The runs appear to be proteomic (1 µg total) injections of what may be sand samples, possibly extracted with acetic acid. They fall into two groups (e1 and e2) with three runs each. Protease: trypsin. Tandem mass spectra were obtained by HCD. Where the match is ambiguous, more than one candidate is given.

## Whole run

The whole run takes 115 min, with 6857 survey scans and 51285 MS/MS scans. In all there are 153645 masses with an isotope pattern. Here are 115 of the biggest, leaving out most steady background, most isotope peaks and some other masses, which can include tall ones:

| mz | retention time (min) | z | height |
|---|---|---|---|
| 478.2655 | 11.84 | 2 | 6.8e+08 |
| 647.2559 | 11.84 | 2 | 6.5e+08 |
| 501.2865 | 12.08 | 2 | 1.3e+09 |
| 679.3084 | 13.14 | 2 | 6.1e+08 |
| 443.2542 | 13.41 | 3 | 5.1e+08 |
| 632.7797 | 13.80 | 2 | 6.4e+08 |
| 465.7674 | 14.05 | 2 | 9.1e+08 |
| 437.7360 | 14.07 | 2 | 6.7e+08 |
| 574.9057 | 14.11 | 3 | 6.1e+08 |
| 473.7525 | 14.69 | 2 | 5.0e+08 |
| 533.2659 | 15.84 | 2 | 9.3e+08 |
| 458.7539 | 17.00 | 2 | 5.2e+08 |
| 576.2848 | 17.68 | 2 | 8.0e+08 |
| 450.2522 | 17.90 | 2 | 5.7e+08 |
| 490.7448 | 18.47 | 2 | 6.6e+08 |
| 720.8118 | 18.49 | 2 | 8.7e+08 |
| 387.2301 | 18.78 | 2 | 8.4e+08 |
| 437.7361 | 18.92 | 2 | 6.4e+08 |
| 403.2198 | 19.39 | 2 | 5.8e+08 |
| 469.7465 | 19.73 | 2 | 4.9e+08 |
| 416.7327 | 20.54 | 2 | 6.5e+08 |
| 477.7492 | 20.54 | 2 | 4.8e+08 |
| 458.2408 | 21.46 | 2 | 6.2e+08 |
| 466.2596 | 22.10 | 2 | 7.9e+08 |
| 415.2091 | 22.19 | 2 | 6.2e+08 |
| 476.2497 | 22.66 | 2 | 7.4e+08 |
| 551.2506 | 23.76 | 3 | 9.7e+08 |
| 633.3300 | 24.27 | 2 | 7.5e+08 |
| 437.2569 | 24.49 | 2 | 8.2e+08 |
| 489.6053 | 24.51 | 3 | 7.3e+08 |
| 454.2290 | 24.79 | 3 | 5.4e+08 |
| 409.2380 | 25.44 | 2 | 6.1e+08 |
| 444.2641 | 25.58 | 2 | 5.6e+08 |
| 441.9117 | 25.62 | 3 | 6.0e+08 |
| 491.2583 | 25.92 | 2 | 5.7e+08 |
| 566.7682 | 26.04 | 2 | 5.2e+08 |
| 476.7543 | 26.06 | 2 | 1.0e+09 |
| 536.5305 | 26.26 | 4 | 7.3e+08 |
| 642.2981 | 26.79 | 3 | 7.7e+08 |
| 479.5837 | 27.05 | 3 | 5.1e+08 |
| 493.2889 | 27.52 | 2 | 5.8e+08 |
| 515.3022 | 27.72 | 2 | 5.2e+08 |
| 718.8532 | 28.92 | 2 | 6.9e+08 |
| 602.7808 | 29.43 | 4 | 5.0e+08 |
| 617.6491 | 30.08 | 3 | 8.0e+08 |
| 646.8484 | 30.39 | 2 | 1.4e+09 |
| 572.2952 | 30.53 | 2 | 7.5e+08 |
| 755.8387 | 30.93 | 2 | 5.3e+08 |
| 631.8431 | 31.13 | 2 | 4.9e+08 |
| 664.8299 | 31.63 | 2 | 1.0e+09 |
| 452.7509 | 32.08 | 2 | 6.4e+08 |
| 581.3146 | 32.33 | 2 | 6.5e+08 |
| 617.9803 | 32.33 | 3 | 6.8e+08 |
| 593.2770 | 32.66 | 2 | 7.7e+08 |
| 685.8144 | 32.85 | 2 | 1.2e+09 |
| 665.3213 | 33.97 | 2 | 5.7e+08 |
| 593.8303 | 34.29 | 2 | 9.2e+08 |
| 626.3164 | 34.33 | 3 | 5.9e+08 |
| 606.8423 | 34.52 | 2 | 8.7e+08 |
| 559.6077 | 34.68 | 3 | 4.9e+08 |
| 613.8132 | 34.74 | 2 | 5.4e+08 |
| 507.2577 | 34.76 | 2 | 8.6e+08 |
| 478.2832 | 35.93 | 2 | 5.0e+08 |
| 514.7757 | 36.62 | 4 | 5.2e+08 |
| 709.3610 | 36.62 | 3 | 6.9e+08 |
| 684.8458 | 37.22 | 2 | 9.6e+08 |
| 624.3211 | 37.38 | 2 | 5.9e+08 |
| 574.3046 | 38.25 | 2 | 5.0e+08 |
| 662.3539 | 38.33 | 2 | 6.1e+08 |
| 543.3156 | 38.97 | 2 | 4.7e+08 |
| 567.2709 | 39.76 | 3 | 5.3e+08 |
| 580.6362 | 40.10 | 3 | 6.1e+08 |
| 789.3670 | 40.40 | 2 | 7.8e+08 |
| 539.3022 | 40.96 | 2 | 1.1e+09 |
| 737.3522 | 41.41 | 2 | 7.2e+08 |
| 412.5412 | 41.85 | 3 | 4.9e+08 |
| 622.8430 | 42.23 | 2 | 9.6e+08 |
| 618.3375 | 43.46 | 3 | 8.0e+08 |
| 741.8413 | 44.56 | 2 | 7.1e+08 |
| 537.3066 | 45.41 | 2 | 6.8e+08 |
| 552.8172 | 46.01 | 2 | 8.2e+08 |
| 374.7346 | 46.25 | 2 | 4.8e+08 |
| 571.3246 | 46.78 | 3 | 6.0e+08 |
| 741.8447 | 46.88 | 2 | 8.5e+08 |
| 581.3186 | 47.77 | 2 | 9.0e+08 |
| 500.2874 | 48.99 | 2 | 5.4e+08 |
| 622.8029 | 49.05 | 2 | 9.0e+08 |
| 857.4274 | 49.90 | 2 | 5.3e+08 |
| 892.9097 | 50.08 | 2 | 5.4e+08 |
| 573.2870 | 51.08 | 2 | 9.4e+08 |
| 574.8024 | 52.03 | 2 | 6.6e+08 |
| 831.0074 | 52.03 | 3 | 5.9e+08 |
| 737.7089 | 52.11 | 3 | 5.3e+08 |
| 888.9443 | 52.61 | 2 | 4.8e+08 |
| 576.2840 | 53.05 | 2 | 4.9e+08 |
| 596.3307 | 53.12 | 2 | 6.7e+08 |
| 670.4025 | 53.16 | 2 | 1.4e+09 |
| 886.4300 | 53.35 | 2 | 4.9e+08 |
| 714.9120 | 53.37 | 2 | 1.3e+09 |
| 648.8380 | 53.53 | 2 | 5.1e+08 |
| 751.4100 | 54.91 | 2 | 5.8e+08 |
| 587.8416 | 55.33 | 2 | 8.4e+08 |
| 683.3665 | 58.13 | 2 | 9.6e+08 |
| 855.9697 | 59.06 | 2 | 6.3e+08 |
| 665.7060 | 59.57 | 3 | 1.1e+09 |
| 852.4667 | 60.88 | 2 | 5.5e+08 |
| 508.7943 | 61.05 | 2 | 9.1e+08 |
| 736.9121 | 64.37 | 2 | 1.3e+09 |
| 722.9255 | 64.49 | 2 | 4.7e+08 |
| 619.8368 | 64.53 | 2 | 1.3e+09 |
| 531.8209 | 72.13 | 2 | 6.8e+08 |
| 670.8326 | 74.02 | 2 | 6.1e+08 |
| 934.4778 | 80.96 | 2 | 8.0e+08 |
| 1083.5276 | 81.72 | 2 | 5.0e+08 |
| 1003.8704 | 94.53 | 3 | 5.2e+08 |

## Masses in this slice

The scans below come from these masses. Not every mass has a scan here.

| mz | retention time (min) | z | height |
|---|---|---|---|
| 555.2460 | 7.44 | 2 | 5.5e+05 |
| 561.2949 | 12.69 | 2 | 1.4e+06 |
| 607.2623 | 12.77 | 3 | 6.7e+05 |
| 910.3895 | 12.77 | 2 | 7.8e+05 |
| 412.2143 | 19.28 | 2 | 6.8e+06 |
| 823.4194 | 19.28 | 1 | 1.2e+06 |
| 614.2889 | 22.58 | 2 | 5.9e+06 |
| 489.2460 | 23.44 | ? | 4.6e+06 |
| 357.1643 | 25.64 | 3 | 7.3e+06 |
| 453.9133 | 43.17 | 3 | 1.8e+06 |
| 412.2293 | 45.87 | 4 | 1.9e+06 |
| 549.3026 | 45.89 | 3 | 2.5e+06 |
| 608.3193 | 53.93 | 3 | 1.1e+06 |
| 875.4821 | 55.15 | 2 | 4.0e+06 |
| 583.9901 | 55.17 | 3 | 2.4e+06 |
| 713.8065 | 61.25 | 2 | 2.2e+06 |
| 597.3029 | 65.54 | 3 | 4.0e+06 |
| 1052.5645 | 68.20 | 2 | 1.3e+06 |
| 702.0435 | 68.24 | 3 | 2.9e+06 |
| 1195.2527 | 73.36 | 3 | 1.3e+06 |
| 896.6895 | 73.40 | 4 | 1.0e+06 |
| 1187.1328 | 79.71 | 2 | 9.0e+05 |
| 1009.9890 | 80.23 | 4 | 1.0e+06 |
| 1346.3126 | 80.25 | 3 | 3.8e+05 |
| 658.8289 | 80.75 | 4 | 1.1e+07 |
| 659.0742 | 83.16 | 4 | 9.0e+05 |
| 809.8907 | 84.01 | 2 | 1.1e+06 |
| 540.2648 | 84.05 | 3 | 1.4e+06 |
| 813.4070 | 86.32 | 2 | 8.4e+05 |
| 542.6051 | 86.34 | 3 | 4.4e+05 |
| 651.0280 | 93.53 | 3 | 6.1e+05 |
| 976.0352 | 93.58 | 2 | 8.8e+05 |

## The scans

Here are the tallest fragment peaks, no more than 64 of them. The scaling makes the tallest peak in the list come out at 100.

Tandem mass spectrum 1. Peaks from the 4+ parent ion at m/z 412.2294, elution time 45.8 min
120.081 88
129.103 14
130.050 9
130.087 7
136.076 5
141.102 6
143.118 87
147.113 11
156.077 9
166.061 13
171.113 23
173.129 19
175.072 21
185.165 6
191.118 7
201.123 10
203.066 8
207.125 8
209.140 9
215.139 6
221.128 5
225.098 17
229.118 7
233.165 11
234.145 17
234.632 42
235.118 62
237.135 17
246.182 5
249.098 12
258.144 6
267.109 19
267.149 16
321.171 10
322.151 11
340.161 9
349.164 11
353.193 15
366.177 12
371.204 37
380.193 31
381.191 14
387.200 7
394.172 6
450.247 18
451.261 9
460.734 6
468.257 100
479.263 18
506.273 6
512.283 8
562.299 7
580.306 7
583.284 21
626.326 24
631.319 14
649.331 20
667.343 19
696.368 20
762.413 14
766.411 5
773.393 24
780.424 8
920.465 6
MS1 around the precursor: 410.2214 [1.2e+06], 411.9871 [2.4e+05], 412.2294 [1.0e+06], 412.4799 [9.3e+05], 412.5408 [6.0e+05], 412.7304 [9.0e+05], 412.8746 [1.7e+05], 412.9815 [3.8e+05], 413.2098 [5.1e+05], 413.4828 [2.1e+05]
Suggested sequence: AVLEHVTSLLDPHSK
Posterior probability: 99%
Next best: nothing close
Assigned peaks:
129.103	y1-H2O
130.087	y1-NH3
143.118	a2
147.113	y1
171.113	b2
234.145	y2
234.632	y4^2
322.151	internal-PHS
353.193	y3-H2O
366.177	internal-EHV
371.204	y3
380.193	internal-LEH
450.247	y4-H2O
468.257	y4
479.263	internal-VLEH
583.284	y5
696.368	y6
Further peaks fit a co-eluting peptide: DSLFFNVHEK/3 at m/z 412.54, with b2 203.066, y4 512.283, y5 626.326, y6 773.393, y7 920.465

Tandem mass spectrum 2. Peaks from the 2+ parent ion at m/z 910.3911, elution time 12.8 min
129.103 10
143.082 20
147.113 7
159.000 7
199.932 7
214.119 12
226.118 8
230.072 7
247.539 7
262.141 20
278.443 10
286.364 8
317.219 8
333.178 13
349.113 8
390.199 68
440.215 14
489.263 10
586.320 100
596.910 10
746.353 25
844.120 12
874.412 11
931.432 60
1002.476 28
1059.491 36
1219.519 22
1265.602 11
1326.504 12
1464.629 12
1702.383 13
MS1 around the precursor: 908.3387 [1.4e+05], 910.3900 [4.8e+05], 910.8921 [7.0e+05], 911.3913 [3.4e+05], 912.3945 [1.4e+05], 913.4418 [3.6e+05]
Suggested sequence: AAASGENC[+57.0215]GAGGAC[+57.0215]PVGADK
Posterior probability: 99%
Next best: nothing close
Assigned peaks:
129.103	y1-H2O
143.082	b2
147.113	y1
214.119	b3
262.141	y2
333.178	y3
390.199	y4
440.215	internal-PVGAD
489.263	y5
586.320	y6
746.353	y7
874.412	y9
931.432	y10
1002.476	y11
1059.491	y12
1219.519	y13

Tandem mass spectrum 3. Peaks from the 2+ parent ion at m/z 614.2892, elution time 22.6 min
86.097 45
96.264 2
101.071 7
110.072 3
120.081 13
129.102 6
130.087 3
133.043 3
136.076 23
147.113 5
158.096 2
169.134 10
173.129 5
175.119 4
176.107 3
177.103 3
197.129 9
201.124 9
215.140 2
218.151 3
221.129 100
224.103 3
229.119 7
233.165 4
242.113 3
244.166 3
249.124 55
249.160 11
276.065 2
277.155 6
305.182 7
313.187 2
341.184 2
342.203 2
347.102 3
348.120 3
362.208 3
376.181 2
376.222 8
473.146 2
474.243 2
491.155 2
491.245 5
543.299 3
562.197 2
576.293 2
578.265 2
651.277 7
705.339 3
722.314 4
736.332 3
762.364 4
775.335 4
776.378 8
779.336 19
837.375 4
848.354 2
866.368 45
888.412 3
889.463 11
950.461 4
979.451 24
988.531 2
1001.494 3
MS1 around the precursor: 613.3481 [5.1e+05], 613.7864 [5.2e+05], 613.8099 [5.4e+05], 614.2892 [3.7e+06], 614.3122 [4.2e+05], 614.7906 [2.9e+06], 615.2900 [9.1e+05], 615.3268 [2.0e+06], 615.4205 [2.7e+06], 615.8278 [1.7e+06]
Suggested sequence: TFISGAC[+57.0215]DASAK
Posterior probability: 99%
Next best: nothing close
Assigned peaks:
86.097	imm. L/I
120.081	imm. F
129.102	y1-H2O
130.087	y1-NH3
133.043	imm. C(cam)
147.113	y1
201.124	y2-NH3
218.151	y2
221.129	a2
249.124	b2
276.065	internal-C[+57.0215]D
305.182	y3
347.102	internal-AC[+57.0215]D
362.208	b3
376.222	y4
491.245	y5
651.277	y6
722.314	y7
779.336	y8
848.354	y9-H2O
866.368	y9
979.451	y10

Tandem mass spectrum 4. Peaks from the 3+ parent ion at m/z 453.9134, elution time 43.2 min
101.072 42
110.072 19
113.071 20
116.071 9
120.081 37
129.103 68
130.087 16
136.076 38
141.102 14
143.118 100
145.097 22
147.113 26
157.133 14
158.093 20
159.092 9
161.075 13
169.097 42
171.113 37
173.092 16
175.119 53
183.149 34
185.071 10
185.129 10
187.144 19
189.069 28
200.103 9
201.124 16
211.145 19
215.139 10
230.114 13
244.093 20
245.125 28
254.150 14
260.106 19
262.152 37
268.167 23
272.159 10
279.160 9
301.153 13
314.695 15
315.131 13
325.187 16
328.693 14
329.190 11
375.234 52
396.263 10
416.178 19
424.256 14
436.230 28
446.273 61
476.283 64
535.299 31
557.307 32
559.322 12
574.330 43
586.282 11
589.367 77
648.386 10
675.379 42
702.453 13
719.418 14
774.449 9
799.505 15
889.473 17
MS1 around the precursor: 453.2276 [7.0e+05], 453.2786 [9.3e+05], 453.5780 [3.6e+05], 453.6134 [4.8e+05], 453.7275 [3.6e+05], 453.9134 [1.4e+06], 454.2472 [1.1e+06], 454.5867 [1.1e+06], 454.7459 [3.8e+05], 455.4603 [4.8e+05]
Suggested sequence: AVTAQDVTQALSR
Posterior probability: 99%
Next best: nothing close
Assigned peaks:
101.072	imm. Q
143.118	a2
158.093	y1-NH3
171.113	b2
175.119	y1
245.125	y2-NH3
254.150	b3-H2O
262.152	y2
272.159	b3
279.160	y5-NH3^2
301.153	internal-TAQ
315.131	internal-AQD
325.187	b4-H2O
329.190	y6-H2O^2
375.234	y3
416.178	internal-TAQD
436.230	y8-H2O^2
446.273	y4
557.307	y5-NH3
574.330	y5
586.282	b6
675.379	y6
774.449	y7
889.473	y8
Further peaks fit a co-eluting peptide: YKPAVPILTISR/3 at m/z 453.28, with y4 476.283, b5 559.322, y5 589.367, y6 702.453, y7 799.505

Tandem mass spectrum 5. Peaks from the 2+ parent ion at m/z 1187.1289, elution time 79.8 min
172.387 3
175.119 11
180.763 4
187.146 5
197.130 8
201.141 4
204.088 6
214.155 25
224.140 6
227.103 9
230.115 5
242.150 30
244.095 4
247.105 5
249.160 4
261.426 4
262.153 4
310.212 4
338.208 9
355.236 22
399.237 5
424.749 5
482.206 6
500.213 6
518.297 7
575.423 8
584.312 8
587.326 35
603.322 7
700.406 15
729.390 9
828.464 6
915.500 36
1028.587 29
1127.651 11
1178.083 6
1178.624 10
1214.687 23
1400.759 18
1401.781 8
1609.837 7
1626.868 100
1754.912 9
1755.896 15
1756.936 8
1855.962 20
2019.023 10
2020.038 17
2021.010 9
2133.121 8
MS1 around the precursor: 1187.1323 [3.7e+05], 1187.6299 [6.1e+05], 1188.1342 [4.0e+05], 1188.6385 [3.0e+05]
Suggested sequence: QIIYTQPEWSVLSQIGNQLR
Posterior probability: 99%
Next best: nothing close
Assigned peaks:
175.119	y1
214.155	a2
224.140	b2-H2O
227.103	internal-PE
230.115	internal-TQ
242.150	b2
338.208	b3-NH3
355.236	b3
399.237	y3-NH3
500.213	internal-PEWS
518.297	b4
587.326	y5
700.406	y6
729.390	b6-H2O
828.464	y7
915.500	y8
1028.587	y9
1127.651	y10
1178.624	precursor-NH3^2
1214.687	y11
1400.759	y12
1609.837	y14-NH3
1626.868	y14
1754.912	y15
1855.962	y16
2019.023	y17
2020.038	y17 iso1

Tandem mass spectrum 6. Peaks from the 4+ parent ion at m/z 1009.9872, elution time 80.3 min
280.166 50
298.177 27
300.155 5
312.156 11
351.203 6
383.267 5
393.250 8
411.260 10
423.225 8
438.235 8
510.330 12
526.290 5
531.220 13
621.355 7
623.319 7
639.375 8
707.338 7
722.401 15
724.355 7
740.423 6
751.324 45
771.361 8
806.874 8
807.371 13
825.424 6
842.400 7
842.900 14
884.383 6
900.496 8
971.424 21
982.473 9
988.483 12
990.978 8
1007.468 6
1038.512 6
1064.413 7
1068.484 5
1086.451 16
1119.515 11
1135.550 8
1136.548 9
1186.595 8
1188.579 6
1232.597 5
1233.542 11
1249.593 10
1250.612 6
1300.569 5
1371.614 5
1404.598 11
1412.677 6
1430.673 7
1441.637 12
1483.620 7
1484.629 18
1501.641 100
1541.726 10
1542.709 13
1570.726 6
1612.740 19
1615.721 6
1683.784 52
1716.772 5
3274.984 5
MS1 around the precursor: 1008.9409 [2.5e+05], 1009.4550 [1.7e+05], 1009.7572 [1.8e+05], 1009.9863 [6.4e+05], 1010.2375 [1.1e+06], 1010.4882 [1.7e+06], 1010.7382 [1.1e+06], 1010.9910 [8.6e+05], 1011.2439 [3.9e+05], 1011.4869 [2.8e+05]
Suggested sequence: LEGAFIGHYFNYEAAPVTIVETLPGNFDSC[+57.0215]TNAYQK
Posterior probability: 99%
Next best: nothing close
Assigned peaks:
280.166	internal-PVT-H2O
298.177	internal-PVT
300.155	b3
312.156	y5^2
411.260	internal-PVTI
438.235	y3
510.330	internal-PVTIV
531.220	internal-PGNFD
623.319	y5
639.375	internal-PVTIVE
707.338	y6-NH3
724.355	y6
751.324	y13^2
771.361	b13^2
806.874	b14^2
807.371	b14^2 iso1
825.424	b8
842.400	b15^2
842.900	b15^2 iso1
884.383	y7
971.424	y8
982.473	b18-NH3^2
988.483	b9
990.978	b18^2
1038.512	b19-H2O^2
1086.451	y9
1135.550	b10
1136.548	b10 iso1
1232.597	b11-NH3
1233.542	y10
1249.593	b11
1404.598	y12
1412.677	b12
1483.620	y13-H2O
1484.629	y13-NH3
1501.641	y13
1541.726	b13
1612.740	b14
1683.784	b15

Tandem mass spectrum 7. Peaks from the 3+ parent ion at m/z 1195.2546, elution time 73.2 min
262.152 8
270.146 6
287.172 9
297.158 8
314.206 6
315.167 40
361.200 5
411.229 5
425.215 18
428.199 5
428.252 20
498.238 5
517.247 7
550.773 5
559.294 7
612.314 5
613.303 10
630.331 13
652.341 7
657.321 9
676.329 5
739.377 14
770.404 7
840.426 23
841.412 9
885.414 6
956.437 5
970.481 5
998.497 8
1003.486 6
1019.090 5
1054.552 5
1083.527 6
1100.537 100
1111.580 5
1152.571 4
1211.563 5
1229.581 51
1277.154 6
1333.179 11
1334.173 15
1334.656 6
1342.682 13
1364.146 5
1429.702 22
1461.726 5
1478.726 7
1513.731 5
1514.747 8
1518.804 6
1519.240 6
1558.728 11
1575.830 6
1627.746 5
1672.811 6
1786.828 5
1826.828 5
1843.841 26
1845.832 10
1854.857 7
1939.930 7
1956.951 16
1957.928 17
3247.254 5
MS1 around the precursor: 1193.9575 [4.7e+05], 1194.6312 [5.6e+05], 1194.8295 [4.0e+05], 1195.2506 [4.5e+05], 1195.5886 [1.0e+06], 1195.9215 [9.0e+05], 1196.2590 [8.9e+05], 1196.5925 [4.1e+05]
Suggested sequence: NSLLMAPMPTASTAQILGNNESIEPYTSNIYSR
Posterior probability: 99%
Next best: nothing close
Assigned peaks:
262.152	y2
270.146	internal-PTA
287.172	a3
297.158	b3-H2O
314.206	internal-SLL
315.167	b3
411.229	b4-NH3
425.215	y3
428.252	b4
498.238	internal-PMPTA
550.773	y9^2
559.294	b5
612.314	b6-H2O
613.303	b6-NH3
630.331	b6
652.341	y5
676.329	internal-PYTSNI
739.377	y6
840.426	y7
885.414	y15-NH3^2
1003.486	y8
1083.527	y9-NH3
1100.537	y9
1211.563	y10-H2O
1229.581	y10
1342.682	y11
1429.702	y12
1514.747	b15
1558.728	y13
1786.828	y15
1826.828	y16-NH3
1843.841	y16
1939.930	y17-NH3
1956.951	y17

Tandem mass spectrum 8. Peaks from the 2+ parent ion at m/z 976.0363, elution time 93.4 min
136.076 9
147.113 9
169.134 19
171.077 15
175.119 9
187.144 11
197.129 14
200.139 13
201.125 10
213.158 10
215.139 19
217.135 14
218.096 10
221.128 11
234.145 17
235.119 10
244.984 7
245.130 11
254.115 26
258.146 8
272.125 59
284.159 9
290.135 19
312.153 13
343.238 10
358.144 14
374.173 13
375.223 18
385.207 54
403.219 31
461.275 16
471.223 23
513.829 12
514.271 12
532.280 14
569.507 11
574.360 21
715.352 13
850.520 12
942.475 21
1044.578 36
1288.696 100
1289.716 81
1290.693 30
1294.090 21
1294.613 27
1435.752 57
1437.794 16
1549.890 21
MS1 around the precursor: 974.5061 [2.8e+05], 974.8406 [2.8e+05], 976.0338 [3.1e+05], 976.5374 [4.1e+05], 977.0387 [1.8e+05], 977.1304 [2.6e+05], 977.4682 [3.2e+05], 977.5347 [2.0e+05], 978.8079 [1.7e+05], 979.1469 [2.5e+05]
Suggested sequence: TSTIIFPFPMEILGGISK
Posterior probability: 99%
Next best: nothing close
Assigned peaks:
147.113	y1
171.077	b2-H2O
187.144	internal-TI-CO
197.129	internal-TI-H2O
201.125	internal-IS
215.139	internal-TI
217.135	internal-FP-CO
234.145	y2
245.130	internal-FP
258.146	internal-GIS
272.125	b3-H2O
290.135	b3
358.144	internal-PME
374.173	internal-MEI
375.223	a4
385.207	b4-H2O
403.219	b4
461.275	y5
574.360	y6
715.352	internal-PFPMEI
1044.578	y10
1288.696	y12

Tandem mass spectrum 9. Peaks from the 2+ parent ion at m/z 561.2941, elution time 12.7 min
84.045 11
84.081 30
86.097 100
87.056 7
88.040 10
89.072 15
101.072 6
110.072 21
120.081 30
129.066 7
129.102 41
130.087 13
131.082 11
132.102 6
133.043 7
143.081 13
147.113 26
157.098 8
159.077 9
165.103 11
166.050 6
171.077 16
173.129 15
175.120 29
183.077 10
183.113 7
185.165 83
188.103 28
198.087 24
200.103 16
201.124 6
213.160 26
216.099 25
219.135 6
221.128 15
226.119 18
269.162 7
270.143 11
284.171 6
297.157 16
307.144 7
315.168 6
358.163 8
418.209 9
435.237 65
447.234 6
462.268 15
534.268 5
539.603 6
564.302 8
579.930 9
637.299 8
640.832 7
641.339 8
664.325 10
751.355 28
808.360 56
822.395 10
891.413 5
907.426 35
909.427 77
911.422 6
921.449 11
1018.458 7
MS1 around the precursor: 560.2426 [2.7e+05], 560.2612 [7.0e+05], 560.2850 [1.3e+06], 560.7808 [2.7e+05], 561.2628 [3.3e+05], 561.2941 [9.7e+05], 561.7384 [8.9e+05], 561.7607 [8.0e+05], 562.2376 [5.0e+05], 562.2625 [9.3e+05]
Suggested sequence: LVSASSDSTVR
Posterior probability: 99%
Next best: nothing close
Assigned peaks:
86.097	imm. L/I
88.040	imm. D
175.120	y1
185.165	a2
213.160	b2
462.268	y4
664.325	y6
751.355	y7
822.395	y8
891.413	y9-H2O
909.427	y9

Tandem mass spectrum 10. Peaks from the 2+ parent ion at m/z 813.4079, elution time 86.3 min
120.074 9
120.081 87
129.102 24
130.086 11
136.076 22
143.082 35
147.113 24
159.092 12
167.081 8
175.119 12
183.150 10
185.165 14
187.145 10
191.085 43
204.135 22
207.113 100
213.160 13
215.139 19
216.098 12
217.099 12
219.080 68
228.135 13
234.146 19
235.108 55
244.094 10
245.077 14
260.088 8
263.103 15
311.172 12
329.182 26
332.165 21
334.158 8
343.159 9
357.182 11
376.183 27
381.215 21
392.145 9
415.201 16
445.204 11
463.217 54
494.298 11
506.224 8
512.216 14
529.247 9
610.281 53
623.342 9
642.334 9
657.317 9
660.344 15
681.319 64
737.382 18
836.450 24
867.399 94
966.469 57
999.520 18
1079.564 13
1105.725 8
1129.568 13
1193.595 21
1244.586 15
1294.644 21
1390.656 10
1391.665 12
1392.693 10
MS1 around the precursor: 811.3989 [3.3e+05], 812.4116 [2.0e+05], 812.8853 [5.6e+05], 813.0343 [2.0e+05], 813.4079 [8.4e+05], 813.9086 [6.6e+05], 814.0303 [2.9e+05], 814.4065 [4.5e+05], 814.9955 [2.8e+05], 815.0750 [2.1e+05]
Suggested sequence: SMLTNLVWAFSGDGK
Posterior probability: 99%
Next best: nothing close
Assigned peaks:
120.081	imm. F
129.102	y1-H2O
130.086	y1-NH3
147.113	y1
159.092	imm. W
185.165	internal-LV-CO
187.145	internal-LT-CO
191.085	a2
204.135	y2
207.113	internal-FS-CO
213.160	internal-LV
215.139	internal-LT
216.098	internal-TN
217.099	internal-FS-H2O
219.080	b2
228.135	internal-NL
235.108	internal-FS
260.088	internal-SGD
311.172	internal-LTN-H2O
329.182	internal-LTN
332.165	b3
376.183	y4
415.201	b4-H2O
445.204	y5-H2O
463.217	y5
529.247	b5-H2O
610.281	y6
642.334	b6-H2O
660.344	b6
681.319	y7
867.399	y8
966.469	y9
1079.564	y10
1193.595	y11
1294.644	y12

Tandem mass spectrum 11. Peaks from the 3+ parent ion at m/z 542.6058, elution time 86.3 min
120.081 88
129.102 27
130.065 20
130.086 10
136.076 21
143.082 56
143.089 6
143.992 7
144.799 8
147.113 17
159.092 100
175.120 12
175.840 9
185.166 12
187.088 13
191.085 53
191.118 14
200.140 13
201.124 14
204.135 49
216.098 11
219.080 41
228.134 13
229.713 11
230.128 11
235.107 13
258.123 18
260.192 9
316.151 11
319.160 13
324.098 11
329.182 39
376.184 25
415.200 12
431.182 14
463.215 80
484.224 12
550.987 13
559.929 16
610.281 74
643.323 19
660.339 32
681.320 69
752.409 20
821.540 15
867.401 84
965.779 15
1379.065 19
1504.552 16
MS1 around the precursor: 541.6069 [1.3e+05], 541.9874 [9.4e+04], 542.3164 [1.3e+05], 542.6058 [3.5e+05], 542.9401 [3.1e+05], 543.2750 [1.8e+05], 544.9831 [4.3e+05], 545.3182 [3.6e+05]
Same neutral mass as scan 10, in a different charge state and at about the same time. Recurring here: that scan's b6, y1, y2, y4, y5, y6, y7 and y8.
Suggested sequence: SMLTNLVWAFSGDGK
Posterior probability: 99%
Next best: nothing close
Assigned peaks:
120.081	imm. F
129.102	y1-H2O
130.086	y1-NH3
147.113	y1
159.092	imm. W
191.085	a2
200.140	internal-NL-CO
204.135	y2
216.098	internal-TN
219.080	b2
228.134	internal-NL
230.128	internal-WA-CO
235.107	internal-FS
258.123	internal-WA
319.160	y3
329.182	internal-LTN
376.184	y4
415.200	b4-H2O
463.215	y5
610.281	y6
660.339	b6
681.320	y7
867.401	y8

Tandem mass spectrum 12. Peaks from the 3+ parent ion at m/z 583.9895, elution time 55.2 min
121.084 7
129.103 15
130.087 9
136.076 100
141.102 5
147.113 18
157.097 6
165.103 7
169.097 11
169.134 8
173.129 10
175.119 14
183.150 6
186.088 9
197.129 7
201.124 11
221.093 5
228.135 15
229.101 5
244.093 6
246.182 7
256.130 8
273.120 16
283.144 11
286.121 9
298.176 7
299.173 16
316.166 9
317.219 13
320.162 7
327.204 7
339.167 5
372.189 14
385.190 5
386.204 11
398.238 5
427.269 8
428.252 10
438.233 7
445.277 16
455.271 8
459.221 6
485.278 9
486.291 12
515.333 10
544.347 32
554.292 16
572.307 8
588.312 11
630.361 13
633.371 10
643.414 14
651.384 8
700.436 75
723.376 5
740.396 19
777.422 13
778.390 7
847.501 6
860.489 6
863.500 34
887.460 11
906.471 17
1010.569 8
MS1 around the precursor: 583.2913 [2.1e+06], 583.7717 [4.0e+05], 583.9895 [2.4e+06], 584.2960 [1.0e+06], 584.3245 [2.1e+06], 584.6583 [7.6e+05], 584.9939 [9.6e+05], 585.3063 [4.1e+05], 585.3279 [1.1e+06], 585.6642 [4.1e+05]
Suggested sequence: ISGQVSPAFYGVVQAVK
Posterior probability: 99%
Next best: nothing close
Assigned peaks:
129.103	y1-H2O
130.087	y1-NH3
136.076	imm. Y
141.102	internal-PA-CO
147.113	y1
157.097	internal-GV
169.097	internal-PA
173.129	a2
186.088	internal-GQ
201.124	b2
221.093	internal-YG
228.135	internal-QV
246.182	y2
256.130	internal-SPA
273.120	internal-SGQ
299.173	internal-VQA
316.166	internal-PAF
317.219	y3
320.162	internal-YGV
327.204	internal-VVQ
372.189	internal-SGQV
386.204	b4
398.238	internal-VVQA
427.269	y4-H2O
428.252	y4-NH3
445.277	y4
485.278	b5
544.347	y5
554.292	b6-H2O
572.307	b6
643.414	y6
700.436	y7
740.396	b8
863.500	y8
887.460	b9
1010.569	y9

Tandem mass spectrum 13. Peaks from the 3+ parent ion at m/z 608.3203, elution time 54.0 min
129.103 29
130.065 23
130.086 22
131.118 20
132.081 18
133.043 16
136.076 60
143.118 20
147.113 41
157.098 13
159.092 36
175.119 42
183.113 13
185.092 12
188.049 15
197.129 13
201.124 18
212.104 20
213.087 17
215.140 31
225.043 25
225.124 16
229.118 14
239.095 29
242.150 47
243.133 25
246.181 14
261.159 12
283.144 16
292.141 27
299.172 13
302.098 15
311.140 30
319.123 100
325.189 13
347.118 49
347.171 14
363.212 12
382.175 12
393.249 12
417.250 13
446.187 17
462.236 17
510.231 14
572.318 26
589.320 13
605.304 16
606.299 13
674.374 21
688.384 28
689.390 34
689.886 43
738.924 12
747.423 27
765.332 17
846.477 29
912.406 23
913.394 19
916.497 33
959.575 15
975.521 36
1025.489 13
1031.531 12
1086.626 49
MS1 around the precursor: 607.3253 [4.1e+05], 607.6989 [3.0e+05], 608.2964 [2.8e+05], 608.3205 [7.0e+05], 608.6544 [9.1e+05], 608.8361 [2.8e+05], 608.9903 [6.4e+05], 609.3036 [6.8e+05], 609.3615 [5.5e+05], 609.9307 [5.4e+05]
Suggested sequence: C[+57.0215]WVPGHPNIQLQFVK
Posterior probability: 99%
Next best: nothing close
Assigned peaks:
129.103	y1-H2O
130.086	y1-NH3
133.043	a1
147.113	y1
159.092	imm. W
197.129	y3^2
246.181	y2
261.159	y4^2
292.141	internal-PGH
319.123	a2
325.189	internal-PNI
347.118	b2
393.249	y3
446.187	b3
689.390	y12^2
689.886	y12^2 iso1
738.924	y13^2
1086.626	y9
Further peaks fit a co-eluting peptide: DGEDLVEEALK/2 at m/z 609.30, with b3 302.098, y5 589.320, y6 688.384, y8 916.497

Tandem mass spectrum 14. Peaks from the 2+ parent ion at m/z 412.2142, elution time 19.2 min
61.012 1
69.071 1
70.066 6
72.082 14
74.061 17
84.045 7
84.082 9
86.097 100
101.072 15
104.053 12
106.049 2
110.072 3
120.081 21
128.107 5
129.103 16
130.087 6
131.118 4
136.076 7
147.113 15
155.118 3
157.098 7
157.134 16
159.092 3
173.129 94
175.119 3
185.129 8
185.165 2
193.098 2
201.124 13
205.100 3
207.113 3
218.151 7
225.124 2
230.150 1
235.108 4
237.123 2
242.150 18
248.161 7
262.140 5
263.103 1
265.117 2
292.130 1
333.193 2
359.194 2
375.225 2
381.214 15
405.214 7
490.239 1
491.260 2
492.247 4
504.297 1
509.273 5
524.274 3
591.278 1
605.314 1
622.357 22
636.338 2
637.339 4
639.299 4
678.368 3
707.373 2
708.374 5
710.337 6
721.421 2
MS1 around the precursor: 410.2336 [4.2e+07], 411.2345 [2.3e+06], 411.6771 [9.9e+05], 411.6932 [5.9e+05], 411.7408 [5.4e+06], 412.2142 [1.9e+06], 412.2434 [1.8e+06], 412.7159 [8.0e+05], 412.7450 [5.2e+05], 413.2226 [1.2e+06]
Suggested sequence: LADFETK
Posterior probability: 99%
Next best: nothing close
Assigned peaks:
74.061	imm. T
84.045	imm. E-H2O
84.082	imm. K-NH3
86.097	imm. L/I
120.081	imm. F
129.103	y1-H2O
130.087	y1-NH3
147.113	y1
157.134	a2
185.129	b2
230.150	y2-H2O
248.161	y2
359.194	y3-H2O
524.274	y4
639.299	y5
710.337	y6

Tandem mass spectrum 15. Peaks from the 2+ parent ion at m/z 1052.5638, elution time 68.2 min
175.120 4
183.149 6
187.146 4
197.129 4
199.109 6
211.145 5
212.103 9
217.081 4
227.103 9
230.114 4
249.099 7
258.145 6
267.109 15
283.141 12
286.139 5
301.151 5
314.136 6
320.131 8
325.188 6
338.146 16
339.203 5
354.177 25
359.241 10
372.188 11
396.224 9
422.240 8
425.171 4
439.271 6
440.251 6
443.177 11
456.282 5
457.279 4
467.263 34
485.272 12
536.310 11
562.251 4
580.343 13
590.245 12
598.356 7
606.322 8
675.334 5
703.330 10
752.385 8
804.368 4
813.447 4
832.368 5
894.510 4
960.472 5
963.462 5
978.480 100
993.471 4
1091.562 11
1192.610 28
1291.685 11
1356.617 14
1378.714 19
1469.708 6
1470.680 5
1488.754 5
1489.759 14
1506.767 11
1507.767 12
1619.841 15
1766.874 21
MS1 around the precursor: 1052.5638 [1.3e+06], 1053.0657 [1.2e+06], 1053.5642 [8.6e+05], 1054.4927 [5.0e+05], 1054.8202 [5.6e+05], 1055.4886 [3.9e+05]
Suggested sequence: AAAGTILQSVTIPESEFIEK
Posterior probability: 99%
Next best: nothing close
Assigned peaks:
183.149	internal-IP-CO
199.109	internal-PE-CO
211.145	internal-IP
212.103	internal-AGT-H2O
217.081	internal-ES
227.103	internal-PE
230.114	internal-AGT
258.145	y2-H2O
301.151	internal-AAGT
314.136	internal-PES
354.177	b5-H2O
372.188	b5
443.177	internal-PESE
456.282	internal-TILQ
457.279	a6
467.263	b6-H2O
485.272	b6
536.310	y4
580.343	b7-H2O
590.245	internal-PESEF
598.356	b7
703.330	internal-PESEFI
752.385	y6
813.447	b9
894.510	b10-H2O
960.472	y8-H2O
978.480	y8
1091.562	y9
1192.610	y10
1291.685	y11
1378.714	y12
1488.754	y13-H2O
1506.767	y13
1507.767	y13 iso1
1619.841	y14

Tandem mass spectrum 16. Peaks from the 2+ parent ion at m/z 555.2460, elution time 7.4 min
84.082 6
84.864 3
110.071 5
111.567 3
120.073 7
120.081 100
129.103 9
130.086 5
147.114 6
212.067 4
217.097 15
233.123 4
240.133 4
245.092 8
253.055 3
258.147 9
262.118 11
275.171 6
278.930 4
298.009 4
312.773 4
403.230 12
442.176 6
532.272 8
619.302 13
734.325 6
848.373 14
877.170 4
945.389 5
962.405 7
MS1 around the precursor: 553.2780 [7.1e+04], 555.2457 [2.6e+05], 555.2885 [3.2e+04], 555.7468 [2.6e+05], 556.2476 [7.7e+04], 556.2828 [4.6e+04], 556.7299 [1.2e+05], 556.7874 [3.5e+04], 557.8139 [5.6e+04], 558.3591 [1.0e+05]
Suggested sequence: FNNDSEGAQK
Posterior probability: 99%
Next best: nothing close
Assigned peaks:
84.082	imm. K-NH3
120.081	imm. F
129.103	y1-H2O
130.086	y1-NH3
147.114	y1
245.092	b2-NH3
258.147	y2-NH3
262.118	b2
275.171	y2
403.230	y4
532.272	y5
619.302	y6
734.325	y7
848.373	y8
945.389	y9-NH3
962.405	y9

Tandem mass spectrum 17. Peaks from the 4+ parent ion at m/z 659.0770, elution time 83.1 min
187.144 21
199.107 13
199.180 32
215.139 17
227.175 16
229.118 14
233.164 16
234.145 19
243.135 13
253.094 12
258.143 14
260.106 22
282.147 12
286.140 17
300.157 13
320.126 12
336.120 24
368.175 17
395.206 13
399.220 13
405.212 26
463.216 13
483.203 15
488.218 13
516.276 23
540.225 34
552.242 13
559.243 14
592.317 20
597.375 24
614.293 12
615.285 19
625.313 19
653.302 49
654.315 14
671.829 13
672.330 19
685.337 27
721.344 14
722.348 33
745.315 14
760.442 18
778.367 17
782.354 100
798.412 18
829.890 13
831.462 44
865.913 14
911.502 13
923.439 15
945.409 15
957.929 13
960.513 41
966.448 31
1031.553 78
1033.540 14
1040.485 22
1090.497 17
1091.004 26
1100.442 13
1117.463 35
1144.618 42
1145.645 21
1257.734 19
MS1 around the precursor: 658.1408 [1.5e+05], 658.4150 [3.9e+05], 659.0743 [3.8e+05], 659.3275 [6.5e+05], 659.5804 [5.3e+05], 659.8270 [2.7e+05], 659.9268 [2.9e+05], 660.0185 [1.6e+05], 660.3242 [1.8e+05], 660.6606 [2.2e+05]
Suggested sequence: MVHN[+0.9840]GIEYGDMQLIAEAYHLLSK
Posterior probability: 98%
Next best: nothing close
Assigned peaks:
199.180	internal-LI-CO
215.139	internal-IE-CO
227.175	internal-LI
234.145	y2
243.135	internal-IE
253.094	internal-HN[+0.9840]
260.106	internal-MQ
282.147	internal-GIE-H2O
286.140	internal-N[+0.9840]GI
300.157	internal-GIE
336.120	internal-YGD
368.175	b3
463.216	internal-GIEY
483.203	b4
488.218	internal-DMQL
516.276	y9^2
540.225	b5
559.243	b10^2
597.375	y5
625.313	a6
653.302	b6
745.315	b13^2
760.442	y6
782.354	b7
831.462	y7
945.409	b8
960.513	y8
1031.553	y9
1100.442	b10-NH3
1117.463	b10
1144.618	y10
1257.734	y11

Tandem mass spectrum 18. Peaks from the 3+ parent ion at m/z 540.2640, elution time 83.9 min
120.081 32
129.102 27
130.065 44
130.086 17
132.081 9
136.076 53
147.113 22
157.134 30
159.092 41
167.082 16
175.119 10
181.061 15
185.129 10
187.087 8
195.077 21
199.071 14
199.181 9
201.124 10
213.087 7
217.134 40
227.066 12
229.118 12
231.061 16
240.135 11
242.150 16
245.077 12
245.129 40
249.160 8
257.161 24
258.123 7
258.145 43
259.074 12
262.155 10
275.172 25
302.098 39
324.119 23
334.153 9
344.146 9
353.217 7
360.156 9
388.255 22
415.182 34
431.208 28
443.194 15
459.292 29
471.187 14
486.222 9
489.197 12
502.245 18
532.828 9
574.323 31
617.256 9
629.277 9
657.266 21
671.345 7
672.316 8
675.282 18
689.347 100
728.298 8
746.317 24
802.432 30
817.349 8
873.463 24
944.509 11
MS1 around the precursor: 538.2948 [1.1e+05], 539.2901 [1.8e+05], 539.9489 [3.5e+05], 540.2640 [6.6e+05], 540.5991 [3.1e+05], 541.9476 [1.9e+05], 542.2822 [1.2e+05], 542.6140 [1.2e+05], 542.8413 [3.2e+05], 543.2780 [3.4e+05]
Suggested sequence: EDPFWAAIDDALQK
Posterior probability: 99%
Next best: nothing close
Assigned peaks:
120.081	imm. F
129.102	y1-H2O
130.086	y1-NH3
147.113	y1
157.134	internal-AI-CO
159.092	imm. W
185.129	internal-AI
201.124	internal-ID-CO
213.087	internal-DP
217.134	internal-PF-CO
227.066	b2-H2O
229.118	internal-ID
231.061	internal-DD
242.150	internal-LQ
245.077	b2
245.129	internal-PF
257.161	y2-H2O
258.123	internal-WA
258.145	y2-NH3
275.172	y2
302.098	internal-DDA
324.119	b3-H2O
334.153	internal-FW
344.146	internal-IDD
360.156	internal-DPF
388.255	y3
415.182	internal-AIDD
431.208	internal-PFW
459.292	y4
471.187	b4-H2O
489.197	b4
502.245	internal-PFWA
574.323	y5
657.266	b5-H2O
671.345	y6-H2O
672.316	y6-NH3
675.282	b5
689.347	y6
728.298	b6-H2O
746.317	b6
802.432	y7
817.349	b7
873.463	y8
944.509	y9

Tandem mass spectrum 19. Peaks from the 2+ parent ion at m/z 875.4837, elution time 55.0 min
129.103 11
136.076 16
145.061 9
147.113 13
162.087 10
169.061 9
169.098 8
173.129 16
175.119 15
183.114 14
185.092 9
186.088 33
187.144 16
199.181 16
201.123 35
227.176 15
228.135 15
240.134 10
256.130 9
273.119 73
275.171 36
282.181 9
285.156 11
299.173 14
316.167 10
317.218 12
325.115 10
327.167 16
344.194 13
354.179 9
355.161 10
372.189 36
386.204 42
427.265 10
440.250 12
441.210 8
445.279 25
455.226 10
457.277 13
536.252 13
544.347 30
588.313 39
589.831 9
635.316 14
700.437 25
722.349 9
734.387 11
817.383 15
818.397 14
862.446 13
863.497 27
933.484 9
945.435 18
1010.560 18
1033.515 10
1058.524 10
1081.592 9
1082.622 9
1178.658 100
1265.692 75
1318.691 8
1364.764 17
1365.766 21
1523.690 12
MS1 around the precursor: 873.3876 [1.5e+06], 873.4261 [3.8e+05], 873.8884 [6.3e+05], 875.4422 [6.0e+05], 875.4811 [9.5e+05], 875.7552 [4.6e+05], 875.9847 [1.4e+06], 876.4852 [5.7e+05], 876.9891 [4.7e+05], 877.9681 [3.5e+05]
The same neutral mass as scan 12, at another charge and at about the same time. Recurring here: scan 12's b4, y1, y3, y4, y5, y7, y8 and y9.
Suggested sequence: ISGQVSPAFYGVVQAVK
Posterior probability: 99%
Next best: nothing close
Assigned peaks:
129.103	y1-H2O
136.076	imm. Y
145.061	internal-SG
147.113	y1
169.098	internal-PA
173.129	a2
183.114	b2-H2O
185.092	internal-SP
186.088	internal-GQ
201.123	b2
228.135	internal-QV
240.134	b3-H2O
256.130	internal-SPA
273.119	internal-SGQ
285.156	internal-GQV
299.173	internal-VQA
316.167	internal-PAF
317.218	y3
372.189	internal-SGQV
386.204	b4
427.265	y4-H2O
445.279	y4
536.252	internal-PAFYG
544.347	y5
589.831	y11^2
635.316	internal-PAFYGV
700.437	y7
863.497	y8
1010.560	y9
1081.592	y10
1178.658	y11
1265.692	y12
1364.764	y13
1365.766	y13 iso1

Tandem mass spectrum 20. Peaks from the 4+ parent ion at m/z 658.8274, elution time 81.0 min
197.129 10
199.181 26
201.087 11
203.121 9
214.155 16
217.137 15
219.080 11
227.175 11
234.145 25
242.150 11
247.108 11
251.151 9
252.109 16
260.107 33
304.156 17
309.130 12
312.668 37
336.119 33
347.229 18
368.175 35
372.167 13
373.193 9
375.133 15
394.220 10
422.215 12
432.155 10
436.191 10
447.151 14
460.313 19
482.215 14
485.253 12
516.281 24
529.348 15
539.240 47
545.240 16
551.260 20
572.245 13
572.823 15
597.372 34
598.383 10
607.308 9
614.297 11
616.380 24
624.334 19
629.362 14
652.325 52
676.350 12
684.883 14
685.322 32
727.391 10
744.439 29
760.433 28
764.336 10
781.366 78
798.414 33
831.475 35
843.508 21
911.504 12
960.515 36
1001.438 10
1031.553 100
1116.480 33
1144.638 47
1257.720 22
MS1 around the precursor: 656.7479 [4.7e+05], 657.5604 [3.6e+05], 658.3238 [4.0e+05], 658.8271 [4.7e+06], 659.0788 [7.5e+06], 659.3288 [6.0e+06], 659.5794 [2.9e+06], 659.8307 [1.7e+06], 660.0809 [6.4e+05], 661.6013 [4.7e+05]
Relative to scan 17, the neutral mass is about 1.00 Da lighter. The peaks in common include scan 17's y5, y6, y7, y8, y9, y9^2, y10 and y11. Moved by the same mass: scan 17's b4 to 482.215, b5 to 539.240, b7 to 781.366, b10 to 1116.480.
Suggested sequence: MVHNGIEYGDMQLIAEAYHLLSK
Posterior probability: 99%
Next best: nothing close
Assigned peaks:
199.181	internal-LI-CO
201.087	internal-AE
203.121	a2
214.155	internal-QL-CO
227.175	internal-LI
234.145	y2
242.150	internal-QL
251.151	internal-HL
252.109	internal-HN
260.107	internal-MQ
309.130	internal-HNG
336.119	internal-YGD
347.229	y3
368.175	b3
372.167	internal-AYH
373.193	internal-MQL
375.133	internal-DMQ
422.215	internal-HNGI
432.155	internal-GDMQ
460.313	y4
482.215	b4
485.253	internal-AYHL
516.281	y9^2
539.240	b5
572.823	y10^2
597.372	y5
629.362	y11^2
652.325	b6
684.883	y12-NH3^2
760.433	y6
764.336	b7-NH3
781.366	b7
831.475	y7
960.515	y8
1031.553	y9
1116.480	b10
1144.638	y10
1257.720	y11

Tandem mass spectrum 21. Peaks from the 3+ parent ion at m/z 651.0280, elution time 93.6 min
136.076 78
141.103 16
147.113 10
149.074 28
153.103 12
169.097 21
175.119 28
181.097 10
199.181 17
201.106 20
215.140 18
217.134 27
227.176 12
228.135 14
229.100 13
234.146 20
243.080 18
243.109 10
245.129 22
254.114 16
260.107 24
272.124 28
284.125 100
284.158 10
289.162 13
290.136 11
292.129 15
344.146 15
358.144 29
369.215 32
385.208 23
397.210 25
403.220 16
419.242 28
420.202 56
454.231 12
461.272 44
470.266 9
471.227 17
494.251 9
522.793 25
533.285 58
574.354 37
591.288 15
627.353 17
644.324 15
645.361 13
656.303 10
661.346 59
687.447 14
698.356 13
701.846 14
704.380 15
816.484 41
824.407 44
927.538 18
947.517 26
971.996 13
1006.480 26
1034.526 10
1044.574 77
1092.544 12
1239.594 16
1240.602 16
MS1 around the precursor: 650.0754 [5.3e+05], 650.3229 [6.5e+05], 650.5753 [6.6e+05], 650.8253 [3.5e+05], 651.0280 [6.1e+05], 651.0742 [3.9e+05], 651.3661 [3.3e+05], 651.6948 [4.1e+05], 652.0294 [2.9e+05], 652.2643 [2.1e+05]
The same neutral mass as scan 8, in a different charge state and at about the same time. Shared peaks include that scan's b3, b4, y1, y2, y5, y6 and y10.
Suggested sequence: TSTIIFPFPMEILGGISK
Posterior probability: 99%
Next best: nothing close
Assigned peaks:
147.113	y1
228.135	internal-LGG
234.146	y2
272.124	b3-H2O
290.136	b3
358.144	internal-PME
385.208	b4-H2O
403.220	b4
461.272	y5
471.227	internal-PMEI
522.793	y10^2
574.354	y6
687.447	y7
816.484	y8
947.517	y9
1044.574	y10

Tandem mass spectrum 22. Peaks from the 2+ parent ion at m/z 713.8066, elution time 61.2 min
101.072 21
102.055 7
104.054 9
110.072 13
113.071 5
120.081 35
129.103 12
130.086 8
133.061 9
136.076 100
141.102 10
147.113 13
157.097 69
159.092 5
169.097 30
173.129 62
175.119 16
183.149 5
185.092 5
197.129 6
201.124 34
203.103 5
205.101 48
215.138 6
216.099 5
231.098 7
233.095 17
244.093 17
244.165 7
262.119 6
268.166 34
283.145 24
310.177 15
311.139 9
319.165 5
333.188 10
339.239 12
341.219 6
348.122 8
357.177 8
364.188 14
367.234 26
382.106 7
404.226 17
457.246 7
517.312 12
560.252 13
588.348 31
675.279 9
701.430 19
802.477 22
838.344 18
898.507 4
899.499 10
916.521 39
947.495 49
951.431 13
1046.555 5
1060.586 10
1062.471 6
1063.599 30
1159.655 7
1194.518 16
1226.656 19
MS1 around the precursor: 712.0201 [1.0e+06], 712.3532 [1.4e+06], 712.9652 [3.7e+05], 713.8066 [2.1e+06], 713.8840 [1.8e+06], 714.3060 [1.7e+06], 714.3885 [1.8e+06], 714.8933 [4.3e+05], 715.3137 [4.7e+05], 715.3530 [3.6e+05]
Suggested sequence: TMDQLYDCFYK
Posterior probability: 99%
Next best: nothing close
Assigned peaks:
101.072	imm. Q
104.054	imm. M
120.081	imm. F
129.103	y1-H2O
130.086	y1-NH3
136.076	imm. Y
147.113	y1
205.101	a2
233.095	b2
310.177	y2
348.122	b3
357.177	internal-DQL
382.106	internal-YDC
457.246	y3
560.252	y4
675.279	y5
838.344	y6
951.431	y7
1062.471	y8-NH3
1194.518	y9

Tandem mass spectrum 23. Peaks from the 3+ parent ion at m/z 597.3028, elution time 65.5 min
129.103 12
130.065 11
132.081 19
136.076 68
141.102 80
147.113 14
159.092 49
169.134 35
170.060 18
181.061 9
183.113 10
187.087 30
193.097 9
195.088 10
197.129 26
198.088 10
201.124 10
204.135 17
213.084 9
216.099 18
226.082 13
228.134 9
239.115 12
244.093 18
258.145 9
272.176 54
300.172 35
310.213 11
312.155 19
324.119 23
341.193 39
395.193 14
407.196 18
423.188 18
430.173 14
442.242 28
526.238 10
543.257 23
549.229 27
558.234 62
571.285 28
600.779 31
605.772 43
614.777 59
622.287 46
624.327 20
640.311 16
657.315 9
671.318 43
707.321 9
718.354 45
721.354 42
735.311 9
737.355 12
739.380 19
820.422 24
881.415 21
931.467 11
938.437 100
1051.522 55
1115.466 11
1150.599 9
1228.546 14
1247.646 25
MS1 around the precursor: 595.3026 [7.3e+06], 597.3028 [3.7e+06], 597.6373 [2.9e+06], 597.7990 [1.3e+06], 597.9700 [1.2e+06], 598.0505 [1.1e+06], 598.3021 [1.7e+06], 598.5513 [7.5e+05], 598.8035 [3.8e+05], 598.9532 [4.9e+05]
Suggested sequence: LWQDPVLGYFETHGK
Posterior probability: 99%
Next best: nothing close
Assigned peaks:
129.103	y1-H2O
136.076	imm. Y
147.113	y1
159.092	imm. W
169.134	internal-PV-CO
195.088	internal-HG
197.129	internal-PV
204.135	y2
216.099	internal-QD-CO
239.115	internal-TH
244.093	internal-QD
272.176	a2
300.172	b2
310.213	internal-PVL
312.155	internal-DPV
341.193	y3
430.173	internal-WQD
442.242	y4
543.257	b4
571.285	y5
624.327	y11^2
640.311	b5
718.354	y6
737.355	y13-NH3^2
739.380	b6
881.415	y7
938.437	y8
1051.522	y9
1150.599	y10
1247.646	y11
Further peaks fit a co-eluting peptide: M[+15.9949]MHTRPEESLLVQVVSQMEK/4 at m/z 597.80, with y3 407.196, y5 622.287, y6 721.354, y7 820.422, b9 1115.466, b10 1228.546

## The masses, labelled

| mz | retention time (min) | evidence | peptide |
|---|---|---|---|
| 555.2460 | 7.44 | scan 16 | FNNDSEGAQK |
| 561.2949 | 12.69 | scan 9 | LVSASSDSTVR |
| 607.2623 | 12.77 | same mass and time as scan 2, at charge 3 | AAASGENC[+57.0215]GAGGAC[+57.0215]PVGADK |
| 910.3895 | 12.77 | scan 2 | AAASGENC[+57.0215]GAGGAC[+57.0215]PVGADK |
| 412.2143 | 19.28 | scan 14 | LADFETK |
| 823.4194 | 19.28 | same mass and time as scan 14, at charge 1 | LADFETK |
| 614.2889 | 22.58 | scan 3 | TFISGAC[+57.0215]DASAK |
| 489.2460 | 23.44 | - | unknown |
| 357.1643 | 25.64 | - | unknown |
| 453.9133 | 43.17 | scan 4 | AVTAQDVTQALSR |
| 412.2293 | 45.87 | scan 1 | AVLEHVTSLLDPHSK |
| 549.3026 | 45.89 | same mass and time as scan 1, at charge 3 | AVLEHVTSLLDPHSK |
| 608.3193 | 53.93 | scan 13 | C[+57.0215]WVPGHPNIQLQFVK |
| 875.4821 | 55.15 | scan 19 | ISGQVSPAFYGVVQAVK |
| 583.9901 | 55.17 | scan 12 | ISGQVSPAFYGVVQAVK |
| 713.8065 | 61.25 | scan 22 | TMDQLYDCFYK |
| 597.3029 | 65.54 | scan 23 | LWQDPVLGYFETHGK |
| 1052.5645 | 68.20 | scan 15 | AAAGTILQSVTIPESEFIEK |
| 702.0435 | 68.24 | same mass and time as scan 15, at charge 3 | AAAGTILQSVTIPESEFIEK |
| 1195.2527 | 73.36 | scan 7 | NSLLMAPMPTASTAQILGNNESIEPYTSNIYSR |
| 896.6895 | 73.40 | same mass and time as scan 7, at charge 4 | NSLLMAPMPTASTAQILGNNESIEPYTSNIYSR |
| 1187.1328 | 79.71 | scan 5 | QIIYTQPEWSVLSQIGNQLR |
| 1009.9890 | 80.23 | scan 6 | LEGAFIGHYFNYEAAPVTIVETLPGNFDSC[+57.0215]TNAYQK |
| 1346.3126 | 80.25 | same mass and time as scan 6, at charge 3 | LEGAFIGHYFNYEAAPVTIVETLPGNFDSC[+57.0215]TNAYQK |
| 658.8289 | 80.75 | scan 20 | MVHNGIEYGDMQLIAEAYHLLSK |
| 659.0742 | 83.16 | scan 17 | MVHN[+0.9840]GIEYGDMQLIAEAYHLLSK |
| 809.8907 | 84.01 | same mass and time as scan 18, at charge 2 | EDPFWAAIDDALQK |
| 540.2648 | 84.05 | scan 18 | EDPFWAAIDDALQK |
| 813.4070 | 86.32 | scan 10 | SMLTNLVWAFSGDGK |
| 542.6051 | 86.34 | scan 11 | SMLTNLVWAFSGDGK |
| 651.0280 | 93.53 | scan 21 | TSTIIFPFPMEILGGISK |
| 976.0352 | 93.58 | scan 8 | TSTIIFPFPMEILGGISK |